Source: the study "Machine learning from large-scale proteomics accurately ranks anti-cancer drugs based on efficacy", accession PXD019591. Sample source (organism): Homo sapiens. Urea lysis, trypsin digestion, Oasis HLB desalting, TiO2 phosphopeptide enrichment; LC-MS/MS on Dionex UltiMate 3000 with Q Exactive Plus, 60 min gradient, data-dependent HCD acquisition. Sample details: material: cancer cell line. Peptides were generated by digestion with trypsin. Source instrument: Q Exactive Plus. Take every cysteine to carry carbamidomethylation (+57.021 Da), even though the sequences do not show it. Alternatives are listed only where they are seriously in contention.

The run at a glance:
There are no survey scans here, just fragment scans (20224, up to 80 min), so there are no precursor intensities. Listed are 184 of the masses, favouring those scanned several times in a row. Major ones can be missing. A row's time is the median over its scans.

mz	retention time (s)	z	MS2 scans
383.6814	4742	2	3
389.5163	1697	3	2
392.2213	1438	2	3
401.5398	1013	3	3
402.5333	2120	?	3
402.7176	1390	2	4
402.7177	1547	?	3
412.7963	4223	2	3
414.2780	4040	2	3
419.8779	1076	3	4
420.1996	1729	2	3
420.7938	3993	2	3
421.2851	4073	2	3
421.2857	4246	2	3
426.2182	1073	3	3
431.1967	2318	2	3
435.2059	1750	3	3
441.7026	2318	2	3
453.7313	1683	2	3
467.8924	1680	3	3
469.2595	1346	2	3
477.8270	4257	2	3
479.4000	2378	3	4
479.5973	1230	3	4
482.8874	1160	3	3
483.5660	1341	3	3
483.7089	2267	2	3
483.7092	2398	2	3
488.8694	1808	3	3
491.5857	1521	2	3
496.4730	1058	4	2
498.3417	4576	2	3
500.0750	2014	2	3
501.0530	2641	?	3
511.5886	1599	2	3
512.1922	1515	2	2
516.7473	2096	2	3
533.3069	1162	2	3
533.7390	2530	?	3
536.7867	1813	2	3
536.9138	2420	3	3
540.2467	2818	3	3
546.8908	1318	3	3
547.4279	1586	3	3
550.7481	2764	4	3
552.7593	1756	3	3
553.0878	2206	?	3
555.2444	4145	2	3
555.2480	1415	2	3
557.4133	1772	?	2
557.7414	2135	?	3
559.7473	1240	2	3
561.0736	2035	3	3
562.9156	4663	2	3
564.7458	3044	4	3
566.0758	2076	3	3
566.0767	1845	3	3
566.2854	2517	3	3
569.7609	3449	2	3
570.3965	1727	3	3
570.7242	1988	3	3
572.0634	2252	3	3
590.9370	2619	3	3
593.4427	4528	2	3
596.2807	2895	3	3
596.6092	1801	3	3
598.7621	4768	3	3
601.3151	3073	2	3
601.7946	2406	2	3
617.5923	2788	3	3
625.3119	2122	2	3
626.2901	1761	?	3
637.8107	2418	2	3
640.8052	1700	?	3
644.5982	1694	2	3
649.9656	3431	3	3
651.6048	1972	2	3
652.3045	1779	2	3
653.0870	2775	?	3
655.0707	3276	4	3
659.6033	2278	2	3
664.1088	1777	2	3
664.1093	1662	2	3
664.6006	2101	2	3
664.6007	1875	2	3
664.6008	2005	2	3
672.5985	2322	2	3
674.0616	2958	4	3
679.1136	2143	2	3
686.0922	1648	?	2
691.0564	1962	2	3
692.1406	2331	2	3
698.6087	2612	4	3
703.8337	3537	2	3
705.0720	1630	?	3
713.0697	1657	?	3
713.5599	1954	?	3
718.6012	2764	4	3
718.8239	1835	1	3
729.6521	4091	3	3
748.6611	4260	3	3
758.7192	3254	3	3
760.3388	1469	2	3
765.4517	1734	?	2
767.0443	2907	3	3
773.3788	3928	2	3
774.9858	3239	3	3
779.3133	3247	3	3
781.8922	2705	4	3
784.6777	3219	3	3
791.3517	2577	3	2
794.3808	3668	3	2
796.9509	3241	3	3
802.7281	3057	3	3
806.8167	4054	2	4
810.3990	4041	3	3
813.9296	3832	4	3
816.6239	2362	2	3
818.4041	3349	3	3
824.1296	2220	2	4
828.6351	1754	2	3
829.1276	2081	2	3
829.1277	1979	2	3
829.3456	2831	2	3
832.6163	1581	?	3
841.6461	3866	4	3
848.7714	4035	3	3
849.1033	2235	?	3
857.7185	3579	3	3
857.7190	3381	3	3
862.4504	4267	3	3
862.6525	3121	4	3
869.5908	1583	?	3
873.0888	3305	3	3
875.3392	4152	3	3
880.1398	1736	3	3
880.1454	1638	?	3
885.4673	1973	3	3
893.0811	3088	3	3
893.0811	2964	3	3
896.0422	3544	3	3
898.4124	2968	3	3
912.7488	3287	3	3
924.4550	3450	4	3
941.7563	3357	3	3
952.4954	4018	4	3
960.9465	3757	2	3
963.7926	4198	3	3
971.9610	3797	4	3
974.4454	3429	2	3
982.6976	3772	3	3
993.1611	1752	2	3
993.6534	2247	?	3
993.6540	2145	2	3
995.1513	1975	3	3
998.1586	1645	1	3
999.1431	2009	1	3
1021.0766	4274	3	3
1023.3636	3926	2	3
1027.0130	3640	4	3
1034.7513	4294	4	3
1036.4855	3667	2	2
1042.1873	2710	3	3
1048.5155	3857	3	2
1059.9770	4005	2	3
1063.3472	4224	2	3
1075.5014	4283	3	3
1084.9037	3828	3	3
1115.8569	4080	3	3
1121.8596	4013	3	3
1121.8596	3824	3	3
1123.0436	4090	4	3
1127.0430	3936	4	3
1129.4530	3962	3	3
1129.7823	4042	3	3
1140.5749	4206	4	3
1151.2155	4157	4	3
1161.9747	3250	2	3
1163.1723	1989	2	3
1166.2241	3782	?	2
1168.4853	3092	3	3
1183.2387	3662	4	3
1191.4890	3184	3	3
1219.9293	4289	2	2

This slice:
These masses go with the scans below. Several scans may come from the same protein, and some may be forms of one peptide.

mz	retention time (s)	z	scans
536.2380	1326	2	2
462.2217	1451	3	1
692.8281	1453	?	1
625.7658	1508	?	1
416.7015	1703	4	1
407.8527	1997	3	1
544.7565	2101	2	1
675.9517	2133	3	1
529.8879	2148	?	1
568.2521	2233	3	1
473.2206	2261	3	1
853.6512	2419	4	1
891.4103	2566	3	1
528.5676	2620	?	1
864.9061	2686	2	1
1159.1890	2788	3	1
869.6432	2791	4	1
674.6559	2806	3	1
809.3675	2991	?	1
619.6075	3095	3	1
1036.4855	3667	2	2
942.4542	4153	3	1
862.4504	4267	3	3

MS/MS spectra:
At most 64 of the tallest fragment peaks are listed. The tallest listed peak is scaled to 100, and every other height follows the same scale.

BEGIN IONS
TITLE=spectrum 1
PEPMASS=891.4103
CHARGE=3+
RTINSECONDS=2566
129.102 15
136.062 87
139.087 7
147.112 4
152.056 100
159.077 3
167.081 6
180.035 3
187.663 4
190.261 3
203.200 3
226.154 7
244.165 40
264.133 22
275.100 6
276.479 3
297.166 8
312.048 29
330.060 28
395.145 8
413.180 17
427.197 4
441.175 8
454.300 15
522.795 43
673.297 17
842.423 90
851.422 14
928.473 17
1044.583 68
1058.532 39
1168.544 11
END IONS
Assignments:
129.102: y1-H2O
147.112: y1
226.154: y2-H2O
244.165: y2
275.100: b2-H2O
454.300: y4
522.795: y10 2+
928.473: y17 2+
1044.583: y10
1058.532: y19 2+
Interpretation: EYS[Phospho]PPYAPSHQQYPPSHATPLPK
Reliability: high
Source protein: Zinc finger CCCH domain-containing protein 4 (ZC3H4, Q9UPT8)

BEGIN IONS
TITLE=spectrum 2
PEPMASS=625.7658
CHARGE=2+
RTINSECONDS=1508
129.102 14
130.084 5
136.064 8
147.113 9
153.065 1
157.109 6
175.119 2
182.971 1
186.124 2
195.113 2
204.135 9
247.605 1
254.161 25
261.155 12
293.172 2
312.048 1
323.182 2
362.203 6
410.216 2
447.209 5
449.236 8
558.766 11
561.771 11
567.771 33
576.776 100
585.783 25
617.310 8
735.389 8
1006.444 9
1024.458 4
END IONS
Assignments:
129.102: y1-H2O
130.084: y1-NH3
147.113: y1
186.124: y2-H2O
204.135: y2
254.161: b2
261.155: y3
323.182: b3-H3PO4
362.203: y4
410.216: b4-H3PO4
449.236: y5
576.776: prec-H3PO4 2+
1006.444: b10-H3PO4
Interpretation: RPS[Phospho]SMYSTGGK
Reliability: moderate
Not ruled out: RPSS[Phospho]MYSTGGK (very low)
Positional isomers that this scan does not fully resolve.
Source protein: Tripartite motif-containing protein 3 (TRIM3, O75382)

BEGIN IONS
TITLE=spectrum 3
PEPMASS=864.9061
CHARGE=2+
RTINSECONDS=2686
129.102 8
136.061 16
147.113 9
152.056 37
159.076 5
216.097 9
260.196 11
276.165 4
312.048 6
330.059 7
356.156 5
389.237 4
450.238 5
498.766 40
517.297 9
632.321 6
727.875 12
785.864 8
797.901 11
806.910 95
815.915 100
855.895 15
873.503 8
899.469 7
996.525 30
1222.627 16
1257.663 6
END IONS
Assignments:
129.102: y1-H2O
147.113: y1
159.076: b2
260.196: y2
356.156: b4-H2O
389.237: y3
517.297: y4
632.321: y5
785.864: y13 2+
815.915: prec-H3PO4 2+
855.895: prec-H2O 2+
873.503: y7
1257.663: y11-H3PO4
Interpretation: SASQSS[Phospho]LDKLDQELK
Reliability: low
Not ruled out: SASQS[Phospho]SLDKLDQELK (very low); SAS[Phospho]QSSLDKLDQELK (very low)
Positional isomers that this scan does not fully resolve.
Source protein: C-Jun-amino-terminal kinase-interacting protein 4 (SPAG9, O60271)

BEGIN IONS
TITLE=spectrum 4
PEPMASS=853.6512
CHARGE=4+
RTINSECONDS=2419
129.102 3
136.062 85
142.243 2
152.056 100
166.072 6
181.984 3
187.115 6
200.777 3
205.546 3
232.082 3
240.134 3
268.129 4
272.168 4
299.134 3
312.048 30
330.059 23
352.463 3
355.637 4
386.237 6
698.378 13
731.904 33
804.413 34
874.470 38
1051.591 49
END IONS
Assignments:
129.102: y1-H2O
240.134: internal PAA
299.134: internal PSN
386.237: y4
698.378: y7
731.904: y14 2+
874.470: y17 2+
1051.591: y10
Interpretation: ATS[Phospho]PLCTSTASM[Oxidation]VSSSPSTPSNIPQKPSQPAAK
Reliability: very low
Not ruled out: ATSPLCTSTASM[Oxidation]VSSS[Phospho]PSTPSNIPQKPSQPAAK (very low); ATSPLCTSTASM[Oxidation]VS[Phospho]SSPSTPSNIPQKPSQPAAK (very low)
Positional isomers that this scan does not fully resolve.
Source protein: CAP-Gly domain-containing linker protein 1 (CLIP1, P30622), if the peptide is right

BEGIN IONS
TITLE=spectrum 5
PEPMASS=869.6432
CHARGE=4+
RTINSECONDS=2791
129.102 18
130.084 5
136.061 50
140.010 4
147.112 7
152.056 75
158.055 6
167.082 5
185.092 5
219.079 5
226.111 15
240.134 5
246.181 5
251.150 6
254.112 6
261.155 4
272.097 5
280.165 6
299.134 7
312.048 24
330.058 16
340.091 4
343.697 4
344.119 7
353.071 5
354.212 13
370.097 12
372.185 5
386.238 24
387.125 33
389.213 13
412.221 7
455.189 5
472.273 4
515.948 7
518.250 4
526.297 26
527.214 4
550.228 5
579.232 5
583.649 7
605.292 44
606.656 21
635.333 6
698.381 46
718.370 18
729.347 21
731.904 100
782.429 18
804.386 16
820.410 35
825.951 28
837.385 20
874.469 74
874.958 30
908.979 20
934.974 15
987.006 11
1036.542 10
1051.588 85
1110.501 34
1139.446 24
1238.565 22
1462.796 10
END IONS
Assignments:
129.102: y1-H2O
130.084: y1-NH3
147.112: y1
167.082: internal PS-H2O
185.092: internal PS
219.079: internal SM
240.134: internal PAA
299.134: internal PSN
340.091: b3
354.212: internal PQK
386.238: y4
412.221: internal PSNI
526.297: y10 2+
550.228: b5
698.381: y7
731.904: y14 2+
782.429: y15 2+
825.951: y16 2+
874.469: y17 2+
908.979: y18-H3PO4 2+
1051.588: y10
1139.446: b11-H2O
1462.796: y14
Interpretation: ATS[Phospho]PLCTSTASMVSSS[Phospho]PSTPSNIPQKPSQPAAK
Reliability: moderate
Not ruled out: AT[Phospho]SPLCTSTASMVSSS[Phospho]PSTPSNIPQKPSQPAAK (very low)
Positional isomers that this scan does not fully resolve.
Source protein: CAP-Gly domain-containing linker protein 1 (CLIP1, P30622), if the peptide is right

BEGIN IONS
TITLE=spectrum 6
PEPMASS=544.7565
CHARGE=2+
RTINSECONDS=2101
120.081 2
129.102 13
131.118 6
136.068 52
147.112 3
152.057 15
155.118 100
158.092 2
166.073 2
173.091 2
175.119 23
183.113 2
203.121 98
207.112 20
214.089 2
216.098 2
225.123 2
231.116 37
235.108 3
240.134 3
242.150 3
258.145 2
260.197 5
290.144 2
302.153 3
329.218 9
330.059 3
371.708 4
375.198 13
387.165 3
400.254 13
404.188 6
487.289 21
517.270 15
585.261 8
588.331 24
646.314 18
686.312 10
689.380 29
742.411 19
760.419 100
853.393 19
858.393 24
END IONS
Assignments:
129.102: y1-H2O
147.112: y1
173.091: internal AT
203.121: a2
231.116: b2
260.197: y2
302.153: b3
329.218: y3-H3PO4
400.254: y4-H3PO4
487.289: y5-H3PO4
585.261: y5
588.331: y6-H3PO4
686.312: y6
689.380: y7-H3PO4
760.419: y8-H3PO4
858.393: y8
Interpretation: VMATTSAS[Phospho]LK
Reliability: very high
Source protein: CAP-Gly domain-containing linker protein 1 (CLIP1, P30622)

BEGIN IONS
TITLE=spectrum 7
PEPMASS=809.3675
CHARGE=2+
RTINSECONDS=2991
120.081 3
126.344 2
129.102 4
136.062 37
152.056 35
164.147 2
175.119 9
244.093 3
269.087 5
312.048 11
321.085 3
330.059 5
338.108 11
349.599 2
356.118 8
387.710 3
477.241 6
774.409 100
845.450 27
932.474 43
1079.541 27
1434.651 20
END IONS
Assignments:
120.081: imm. F
175.119: y1
387.710: y7 2+
477.241: y4
774.409: y7
845.450: y8
932.474: y9
1079.541: y10
Interpretation: LS[Phospho]NGSFSAPSLTNSR
Reliability: low
Not ruled out: LSNGS[Phospho]FSAPSLTNSR (very low)
Positional isomers that this scan does not fully resolve.
Source protein: Serine/threonine-protein kinase D3 (PRKD3, O94806)

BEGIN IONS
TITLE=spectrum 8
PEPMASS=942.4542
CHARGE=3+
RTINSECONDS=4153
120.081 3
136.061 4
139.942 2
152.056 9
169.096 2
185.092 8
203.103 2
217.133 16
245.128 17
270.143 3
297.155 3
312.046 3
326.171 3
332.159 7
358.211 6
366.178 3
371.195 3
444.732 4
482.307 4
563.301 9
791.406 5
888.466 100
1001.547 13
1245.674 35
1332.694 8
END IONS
Assignments:
120.081: imm. F
169.096: b2-H2O
185.092: internal SP
203.103: internal TT
217.133: internal PF-CO
245.128: internal PF
270.143: b3-H2O
297.155: internal PAQ
326.171: internal PLD
332.159: internal SPF
358.211: internal PFI
371.195: b4-H2O
444.732: y8 2+
563.301: y5
791.406: y7
888.466: y8
1001.547: y9
1245.674: y11
1332.694: y12
Interpretation: VSTTTDS[Phospho]PVSPAQAASPFIPLDELSSK
Reliability: very low
Not ruled out: VSTTTDSPVS[Phospho]PAQAASPFIPLDELSSK (very low); VS[Phospho]TTTDSPVSPAQAASPFIPLDELSSK (very low)
Positional isomers that this scan does not fully resolve.
Source protein: PPP2R1A-PPP2R2A-interacting phosphatase regulator 1 (PABIR1, Q96E09), if the peptide is right

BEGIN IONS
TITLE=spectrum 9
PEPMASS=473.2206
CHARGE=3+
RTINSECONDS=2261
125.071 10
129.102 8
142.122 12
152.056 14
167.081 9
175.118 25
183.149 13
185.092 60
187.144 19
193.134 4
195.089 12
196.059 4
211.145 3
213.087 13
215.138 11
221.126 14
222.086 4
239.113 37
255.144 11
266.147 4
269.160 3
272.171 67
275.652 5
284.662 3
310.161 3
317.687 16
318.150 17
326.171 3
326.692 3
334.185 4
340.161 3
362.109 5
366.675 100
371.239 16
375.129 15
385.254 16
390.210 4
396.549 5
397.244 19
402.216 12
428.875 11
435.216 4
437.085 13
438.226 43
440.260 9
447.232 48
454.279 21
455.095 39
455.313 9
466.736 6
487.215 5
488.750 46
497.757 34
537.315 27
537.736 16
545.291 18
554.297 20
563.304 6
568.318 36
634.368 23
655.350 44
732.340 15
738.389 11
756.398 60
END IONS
Assignments:
175.118: y1
183.149: internal PL-CO
185.092: a2
187.144: internal LT-CO
193.134: y3 2+
211.145: internal PL
213.087: b2
215.138: internal LT
239.113: internal TH
255.144: y2-NH3
272.171: y2
284.662: y5-H3PO4 2+
326.171: b3
340.161: internal THT
385.254: y3
447.232: y8-H3PO4 2+
454.279: y4-H3PO4
487.215: y8-H2O 2+
497.757: y9-H3PO4 2+
537.736: y9-H2O 2+
554.297: y10-H3PO4 2+
568.318: y5-H3PO4
655.350: y6-H3PO4
756.398: y7-H3PO4
Interpretation: DPLTHTSNS[Phospho]LPR
Reliability: very high
Source protein: Spastin (SPAST, Q9UBP0)

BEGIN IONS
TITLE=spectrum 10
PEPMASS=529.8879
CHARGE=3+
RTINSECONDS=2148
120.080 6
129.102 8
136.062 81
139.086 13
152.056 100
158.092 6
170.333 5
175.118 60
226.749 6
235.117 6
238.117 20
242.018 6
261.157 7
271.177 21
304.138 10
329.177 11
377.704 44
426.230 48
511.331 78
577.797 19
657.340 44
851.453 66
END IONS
Assignments:
120.080: imm. F
158.092: y1-NH3
175.118: y1
235.117: internal PH
238.117: b3-H3PO4
329.177: y5 2+
377.704: y6 2+
426.230: y7 2+
577.797: y10-H3PO4 2+
657.340: y5
851.453: y7
Interpretation: S[Phospho]PAS[Phospho]PHPPPFTHR
Reliability: high
Source protein: Cytoplasmic polyadenylation element-binding protein 4 (CPEB4, Q17RY0)

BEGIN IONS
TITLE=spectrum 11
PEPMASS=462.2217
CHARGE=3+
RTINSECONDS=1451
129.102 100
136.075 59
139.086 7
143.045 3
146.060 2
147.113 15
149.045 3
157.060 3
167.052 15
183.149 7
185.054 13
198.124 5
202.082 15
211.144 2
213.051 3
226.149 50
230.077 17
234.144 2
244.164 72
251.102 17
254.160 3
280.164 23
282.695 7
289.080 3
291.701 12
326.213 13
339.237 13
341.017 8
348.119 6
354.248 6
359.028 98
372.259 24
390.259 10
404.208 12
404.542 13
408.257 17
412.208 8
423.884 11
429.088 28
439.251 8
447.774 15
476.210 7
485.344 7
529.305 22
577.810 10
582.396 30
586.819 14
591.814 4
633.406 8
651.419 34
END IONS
Assignments:
129.102: y1-H2O
136.075: imm. Y
147.113: y1
183.149: internal PI-CO
202.082: a2
211.144: internal PI
213.051: b2-NH3
230.077: b2
244.164: y2
291.701: y5 2+
326.213: y6-H3PO4 2+
339.237: internal PIK
354.248: y3-H2O
372.259: y3
390.259: y7-H3PO4 2+
439.251: y7 2+
447.774: y8-H3PO4 2+
485.344: y4
529.305: y9-H3PO4 2+
582.396: y5
586.819: y10-H3PO4 2+
651.419: y6-H3PO4
Interpretation: NDYDKS[Phospho]PIKPK
Reliability: very high
Source protein: FERM domain-containing protein 4A (FRMD4A, Q9P2Q2)

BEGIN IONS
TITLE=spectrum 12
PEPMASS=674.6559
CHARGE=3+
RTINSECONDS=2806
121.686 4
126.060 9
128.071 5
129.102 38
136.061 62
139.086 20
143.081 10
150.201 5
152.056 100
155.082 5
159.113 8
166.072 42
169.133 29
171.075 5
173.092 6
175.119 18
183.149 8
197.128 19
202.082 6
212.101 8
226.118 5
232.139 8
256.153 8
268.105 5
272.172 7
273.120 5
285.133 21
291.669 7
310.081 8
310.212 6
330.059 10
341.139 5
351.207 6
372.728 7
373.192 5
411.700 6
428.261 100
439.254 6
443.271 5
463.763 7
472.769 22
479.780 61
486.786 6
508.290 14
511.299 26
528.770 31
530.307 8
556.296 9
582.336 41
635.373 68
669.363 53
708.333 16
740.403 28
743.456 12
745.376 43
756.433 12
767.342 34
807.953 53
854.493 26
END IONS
Assignments:
143.081: b2
175.119: y1
212.101: b3-H3PO4
232.139: y2
256.153: y5-H3PO4 2+
273.120: internal SNA
291.669: y6-H3PO4 2+
310.081: b3
428.261: y4
443.271: b9-H3PO4 2+
486.786: b10-H3PO4 2+
511.299: y5-H3PO4
582.336: y6-H3PO4
669.363: y7-H3PO4
740.403: y8-H3PO4
767.342: y7
807.953: y16-H3PO4 2+
Interpretation: AAS[Phospho]PPRPLLSNASAT[Phospho]PVGR
Reliability: very high
Source protein: Anillin (ANLN, Q9NQW6)

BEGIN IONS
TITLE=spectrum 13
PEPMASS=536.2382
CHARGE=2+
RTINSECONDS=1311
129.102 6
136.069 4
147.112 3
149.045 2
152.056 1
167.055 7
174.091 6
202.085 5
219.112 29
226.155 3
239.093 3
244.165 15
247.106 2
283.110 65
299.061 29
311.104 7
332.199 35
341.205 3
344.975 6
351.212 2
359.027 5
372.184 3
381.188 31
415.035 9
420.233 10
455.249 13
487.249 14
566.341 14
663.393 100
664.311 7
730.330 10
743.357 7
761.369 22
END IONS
Assignments:
129.102: y1-H2O
147.112: y1
226.155: y2-H2O
244.165: y2
247.106: b2-CH4SO
283.110: a2
311.104: b2
332.199: y6-H3PO4 2+
351.212: internal PPR
372.184: y6-H2O 2+
381.188: y6 2+
487.249: prec-H3PO4 2+
566.341: y5-H3PO4
663.393: y6-H3PO4
664.311: y5
730.330: b6-H3PO4
743.357: y6-H2O
761.369: y6
Interpretation: M[Oxidation]YPPRS[Phospho]PK
Reliability: very high
Source protein: Ataxin-2-like protein (ATXN2L, Q8WWM7)

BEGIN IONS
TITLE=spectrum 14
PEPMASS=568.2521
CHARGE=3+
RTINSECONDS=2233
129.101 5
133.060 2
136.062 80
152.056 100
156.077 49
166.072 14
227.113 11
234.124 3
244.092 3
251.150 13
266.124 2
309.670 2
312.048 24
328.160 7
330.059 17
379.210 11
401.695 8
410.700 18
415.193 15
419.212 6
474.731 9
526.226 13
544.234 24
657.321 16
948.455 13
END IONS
Assignments:
156.077: y1
227.113: y2
244.092: internal DQ
251.150: b2
266.124: internal HQ
309.670: b6-H3PO4 2+
328.160: y3
379.210: b3
410.700: b8-H3PO4 2+
415.193: y4
474.731: b9-H3PO4 2+
526.226: y5-H2O
544.234: y5
657.321: y6
948.455: b9-H3PO4
Interpretation: LHQLS[Phospho]GSDQLESTAH
Reliability: moderate
Not ruled out: LHQLSGS[Phospho]DQLESTAH (very low)
Positional isomers that this scan does not fully resolve.
Source protein: C-Jun-amino-terminal kinase-interacting protein 4 (SPAG9, O60271)

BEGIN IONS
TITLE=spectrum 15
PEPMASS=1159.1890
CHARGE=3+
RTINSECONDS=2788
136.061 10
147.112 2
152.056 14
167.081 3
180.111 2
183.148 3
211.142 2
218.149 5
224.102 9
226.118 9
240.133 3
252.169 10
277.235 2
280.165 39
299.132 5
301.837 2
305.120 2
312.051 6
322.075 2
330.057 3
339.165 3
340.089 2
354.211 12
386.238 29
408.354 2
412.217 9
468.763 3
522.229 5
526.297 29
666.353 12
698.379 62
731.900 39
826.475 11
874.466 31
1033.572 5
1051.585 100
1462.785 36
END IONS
Assignments:
147.112: y1
183.148: internal PL-CO
211.142: internal PL
218.149: y2
226.118: internal PQ
240.133: internal PAA
299.132: internal PSN
322.075: b3-H2O
339.165: b4-H3PO4
340.089: b3
354.211: internal PQK
386.238: y4
412.217: internal PSNI
468.763: y9-H2O 2+
526.297: y10 2+
666.353: internal PQKPSQ
698.379: y7
731.900: y14 2+
826.475: y8
874.466: y17 2+
1033.572: y10-H2O
1051.585: y10
1462.785: y14
Interpretation: ATS[Phospho]PLCTSTASMVSSS[Phospho]PSTPSNIPQKPSQPAAK
Reliability: very low
Not ruled out: ATS[Phospho]PLCTSTASMVS[Phospho]SSPSTPSNIPQKPSQPAAK (very low); ATS[Phospho]PLCTSTASMVSS[Phospho]SPSTPSNIPQKPSQPAAK (very low); ATS[Phospho]PLCTSTAS[Phospho]MVSSSPSTPSNIPQKPSQPAAK (very low)
Positional isomers that this scan does not fully resolve.
Source protein: CAP-Gly domain-containing linker protein 1 (CLIP1, P30622), if the peptide is right

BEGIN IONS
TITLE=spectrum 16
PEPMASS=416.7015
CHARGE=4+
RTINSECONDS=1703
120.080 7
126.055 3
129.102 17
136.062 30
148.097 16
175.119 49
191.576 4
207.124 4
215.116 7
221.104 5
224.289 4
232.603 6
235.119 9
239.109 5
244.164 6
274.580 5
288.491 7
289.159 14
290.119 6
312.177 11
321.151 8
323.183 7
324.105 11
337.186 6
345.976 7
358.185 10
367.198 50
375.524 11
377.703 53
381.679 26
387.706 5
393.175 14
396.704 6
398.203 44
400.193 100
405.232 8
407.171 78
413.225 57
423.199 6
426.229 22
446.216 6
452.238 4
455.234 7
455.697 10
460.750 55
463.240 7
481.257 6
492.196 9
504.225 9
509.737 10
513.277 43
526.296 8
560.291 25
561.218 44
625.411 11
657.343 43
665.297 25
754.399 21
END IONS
Relative to scan 10, this peptide measures about 76.14 Da heavier. The peaks in common include that scan's y1, y5, y6 2+ and y7 2+.
Assignments:
120.080: imm. F
175.119: y1
207.124: internal PH-CO
235.119: internal PH
290.119: b5 2+
312.177: y2
323.183: b3-H3PO4
324.105: b2
358.185: b7-H3PO4 2+
377.703: y6 2+
407.171: b7 2+
413.225: y3
426.229: y7 2+
455.234: b9-H3PO4 2+
455.697: b8 2+
481.257: b5-H3PO4
492.196: b4
504.225: b9 2+
560.291: y4
561.218: b5-H2O
657.343: y5
754.399: y6
Interpretation: RS[Phospho]PASPHPPPFTHR
Reliability: high
Source protein: Cytoplasmic polyadenylation element-binding protein 4 (CPEB4, Q17RY0)

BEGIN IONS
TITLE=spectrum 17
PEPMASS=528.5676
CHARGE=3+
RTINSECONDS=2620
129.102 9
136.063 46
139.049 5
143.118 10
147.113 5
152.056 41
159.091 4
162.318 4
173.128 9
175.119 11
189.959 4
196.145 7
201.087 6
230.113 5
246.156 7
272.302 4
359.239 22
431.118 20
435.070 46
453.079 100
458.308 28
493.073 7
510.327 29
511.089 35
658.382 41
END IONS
Assignments:
175.119: y1
230.113: b2
246.156: y2
359.239: y3
458.308: y4
658.382: y6
Interpretation: TQS[Phospho]PGGCSAEAVLAR
Reliability: moderate
Not ruled out: TQSPGGCS[Phospho]AEAVLAR (very low)
Positional isomers that this scan does not fully resolve.
Source protein: Protein HEXIM2 (HEXIM2, Q96MH2)

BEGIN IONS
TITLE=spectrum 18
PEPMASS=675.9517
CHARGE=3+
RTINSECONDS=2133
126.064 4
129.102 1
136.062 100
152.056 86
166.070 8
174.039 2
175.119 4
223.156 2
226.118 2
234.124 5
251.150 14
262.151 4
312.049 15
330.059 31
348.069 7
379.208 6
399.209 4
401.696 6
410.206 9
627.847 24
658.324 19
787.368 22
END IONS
Assignments:
175.119: y1
223.156: a2
251.150: b2
262.151: y2
379.208: b3
399.209: y3
658.324: y6
787.368: y7
Interpretation: LHQLS[Phospho]GS[Phospho]DQLESTAHSR
Reliability: high
Source protein: C-Jun-amino-terminal kinase-interacting protein 4 (SPAG9, O60271)

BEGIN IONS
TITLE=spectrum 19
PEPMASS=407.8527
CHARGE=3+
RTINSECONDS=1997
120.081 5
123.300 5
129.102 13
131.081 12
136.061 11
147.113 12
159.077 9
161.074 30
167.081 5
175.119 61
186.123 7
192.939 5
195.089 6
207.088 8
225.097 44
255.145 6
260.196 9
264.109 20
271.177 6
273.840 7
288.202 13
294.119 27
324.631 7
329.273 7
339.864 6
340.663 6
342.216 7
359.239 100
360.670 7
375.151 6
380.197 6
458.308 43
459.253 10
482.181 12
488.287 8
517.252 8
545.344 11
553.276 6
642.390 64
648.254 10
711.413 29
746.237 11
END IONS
Assignments:
161.074: a2
175.119: y1
207.088: b4 2+
225.097: internal SH
271.177: y2-NH3
288.202: y2
342.216: y3-NH3
359.239: y3
458.308: y4
482.181: b5-H3PO4
517.252: y9 2+
545.344: y5
642.390: y6
711.413: y7-H3PO4
746.237: b7-H2O
Interpretation: GMSHS[Phospho]PSVALR
Reliability: high
Not ruled out: GMS[Phospho]HSPSVALR (very low)
Positional isomers that this scan does not fully resolve.
Source protein: Prospero homeobox protein 1 (PROX1, Q92786)

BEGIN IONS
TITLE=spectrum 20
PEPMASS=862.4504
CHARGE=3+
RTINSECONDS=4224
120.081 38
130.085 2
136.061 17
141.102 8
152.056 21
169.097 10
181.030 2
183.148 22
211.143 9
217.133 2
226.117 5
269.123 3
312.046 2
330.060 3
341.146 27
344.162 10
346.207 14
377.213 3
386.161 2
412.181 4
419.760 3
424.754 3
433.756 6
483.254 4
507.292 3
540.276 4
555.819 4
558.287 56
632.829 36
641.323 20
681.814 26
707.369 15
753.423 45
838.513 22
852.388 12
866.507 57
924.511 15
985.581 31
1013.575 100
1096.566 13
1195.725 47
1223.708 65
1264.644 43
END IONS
Assignments:
120.081: imm. F
130.085: y1-NH3
141.102: internal PA-CO
169.097: internal PA
183.148: internal PI-CO
211.143: internal PI
226.117: internal PAG
269.123: b2-NH3
341.146: internal PAGD
346.207: y3
377.213: b7 2+
412.181: internal PDAQ
424.754: b8-H2O 2+
433.756: b8 2+
507.292: b9 2+
540.276: y5-H2O
555.819: b10 2+
558.287: y5
632.829: y13-H3PO4 2+
641.323: y6-H3PO4
681.814: y13 2+
753.423: b7
838.513: a8
852.388: y7
866.507: b8
924.511: y9-H3PO4
985.581: a9
1013.575: b9
1096.566: y11-H3PO4
1223.708: b11
1264.644: y13-H3PO4
Interpretation: ERPISLGIFPLPAGDGLLT[Phospho]PDAQK
Reliability: high
Source protein: C-Jun-amino-terminal kinase-interacting protein 4 (SPAG9, O60271)

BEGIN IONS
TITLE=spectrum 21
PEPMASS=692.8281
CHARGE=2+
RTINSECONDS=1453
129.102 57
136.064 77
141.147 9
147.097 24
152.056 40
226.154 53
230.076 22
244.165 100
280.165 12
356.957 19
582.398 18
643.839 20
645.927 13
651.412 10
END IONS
Same neutral mass as scan 11, at another charge and at about the same time. The peaks in common include scan 11's b2, y2 and y5.
Assignments:
129.102: y1-H2O
226.154: y2-H2O
230.076: b2
244.165: y2
582.398: y5
643.839: prec-H3PO4 2+
651.412: y6-H3PO4
Interpretation: NDYDKS[Phospho]PIKPK
Reliability: high
Source protein: FERM domain-containing protein 4A (FRMD4A, Q9P2Q2)

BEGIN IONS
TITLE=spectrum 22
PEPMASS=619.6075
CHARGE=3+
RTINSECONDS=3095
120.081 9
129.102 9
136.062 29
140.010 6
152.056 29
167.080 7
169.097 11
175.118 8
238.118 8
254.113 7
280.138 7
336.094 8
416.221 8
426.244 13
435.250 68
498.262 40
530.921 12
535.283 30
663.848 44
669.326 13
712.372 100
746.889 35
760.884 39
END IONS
Assignments:
169.097: b2
175.118: y1
238.118: b3-H3PO4
336.094: b3
416.221: y4
426.244: y8-H2O 2+
435.250: y8 2+
535.283: y10-H3PO4 2+
663.848: y13-H3PO4 2+
669.326: y12 2+
712.372: y14-H3PO4 2+
Interpretation: APS[Phospho]PSGLMS[Phospho]PSRLPGSR
Reliability: high
Not ruled out: APS[Phospho]PSGLMSPS[Phospho]RLPGSR (very low)
Positional isomers that this scan does not fully resolve.
Source protein: Calmodulin-regulated spectrin-associated protein 3 (CAMSAP3, Q9P1Y5)

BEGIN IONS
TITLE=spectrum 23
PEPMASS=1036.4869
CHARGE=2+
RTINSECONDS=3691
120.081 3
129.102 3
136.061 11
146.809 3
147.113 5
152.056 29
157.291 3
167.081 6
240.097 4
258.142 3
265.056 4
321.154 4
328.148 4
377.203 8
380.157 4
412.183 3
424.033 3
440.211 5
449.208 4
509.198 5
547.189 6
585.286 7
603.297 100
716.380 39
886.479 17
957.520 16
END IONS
Assignments:
129.102: y1-H2O
147.113: y1
240.097: b2
258.142: y2-H2O
265.056: internal PS[Phospho]
328.148: internal PET
377.203: y3
412.183: internal PGQE
440.211: b4
547.189: internal PS[Phospho]PGQ
585.286: y5-H2O
603.297: y5
716.380: y6
886.479: y8
957.520: y9
Interpretation: [Gln->pyro-Glu]-QQLSPS[Phospho]PGQEAGILPETEK
Reliability: high
Source protein: Cytoplasmic polyadenylation element-binding protein 4 (CPEB4, Q17RY0)

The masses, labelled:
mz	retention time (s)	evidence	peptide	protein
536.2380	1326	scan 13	M[Oxidation]YPPRS[Phospho]PK	ATXN2L
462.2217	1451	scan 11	NDYDKS[Phospho]PIKPK	FRMD4A
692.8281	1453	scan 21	NDYDKS[Phospho]PIKPK	FRMD4A
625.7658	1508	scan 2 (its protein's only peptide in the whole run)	RPS[Phospho]SMYSTGGK (site uncertain)	TRIM3 (rests on one peptide)
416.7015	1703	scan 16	RS[Phospho]PASPHPPPFTHR	CPEB4
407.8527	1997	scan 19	GMSHS[Phospho]PSVALR (site uncertain)	PROX1
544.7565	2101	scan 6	VMATTSAS[Phospho]LK	CLIP1
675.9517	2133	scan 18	LHQLS[Phospho]GS[Phospho]DQLESTAHSR	SPAG9
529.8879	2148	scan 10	S[Phospho]PAS[Phospho]PHPPPFTHR	CPEB4
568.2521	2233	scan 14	LHQLS[Phospho]GSDQLESTAH (site uncertain)	SPAG9
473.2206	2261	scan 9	DPLTHTSNS[Phospho]LPR	SPAST
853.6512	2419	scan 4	ATS[Phospho]PLCTSTASM[Oxidation]VSSSPSTPSNIPQKPSQPAAK (only a guess)	CLIP1, if the peptide is right
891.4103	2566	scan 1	EYS[Phospho]PPYAPSHQQYPPSHATPLPK	ZC3H4
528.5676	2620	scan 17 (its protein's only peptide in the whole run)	TQS[Phospho]PGGCSAEAVLAR (site uncertain)	HEXIM2 (rests on one peptide)
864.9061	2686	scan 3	SASQSS[Phospho]LDKLDQELK (site uncertain)	SPAG9
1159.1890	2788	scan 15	ATS[Phospho]PLCTSTASMVSSS[Phospho]PSTPSNIPQKPSQPAAK (only a guess)	CLIP1, if the peptide is right
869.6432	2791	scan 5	ATS[Phospho]PLCTSTASMVSSS[Phospho]PSTPSNIPQKPSQPAAK (uncertain)	CLIP1, if the peptide is right
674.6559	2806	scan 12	AAS[Phospho]PPRPLLSNASAT[Phospho]PVGR	ANLN
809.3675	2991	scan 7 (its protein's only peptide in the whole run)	LS[Phospho]NGSFSAPSLTNSR (site uncertain)	PRKD3 (rests on one peptide)
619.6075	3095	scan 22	APS[Phospho]PSGLMS[Phospho]PSRLPGSR (site uncertain)	CAMSAP3
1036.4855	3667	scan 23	[Gln->pyro-Glu]-QQLSPS[Phospho]PGQEAGILPETEK	CPEB4
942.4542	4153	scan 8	VSTTTDS[Phospho]PVSPAQAASPFIPLDELSSK (only a guess)	PABIR1, if the peptide is right
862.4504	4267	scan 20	ERPISLGIFPLPAGDGLLT[Phospho]PDAQK	SPAG9

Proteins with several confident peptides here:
- Scans 3, 14, 18 and 20: 4 peptides of C-Jun-amino-terminal kinase-interacting protein 4 (SPAG9, O60271). These scans cover residues 179-195, 199-222 and 728-742 of its 1321 residues.
- Scans 10, 16 and 23: 3 peptides of Cytoplasmic polyadenylation element-binding protein 4 (CPEB4, Q17RY0). These scans cover residues 94-112 and 251-264 of its 729 residues.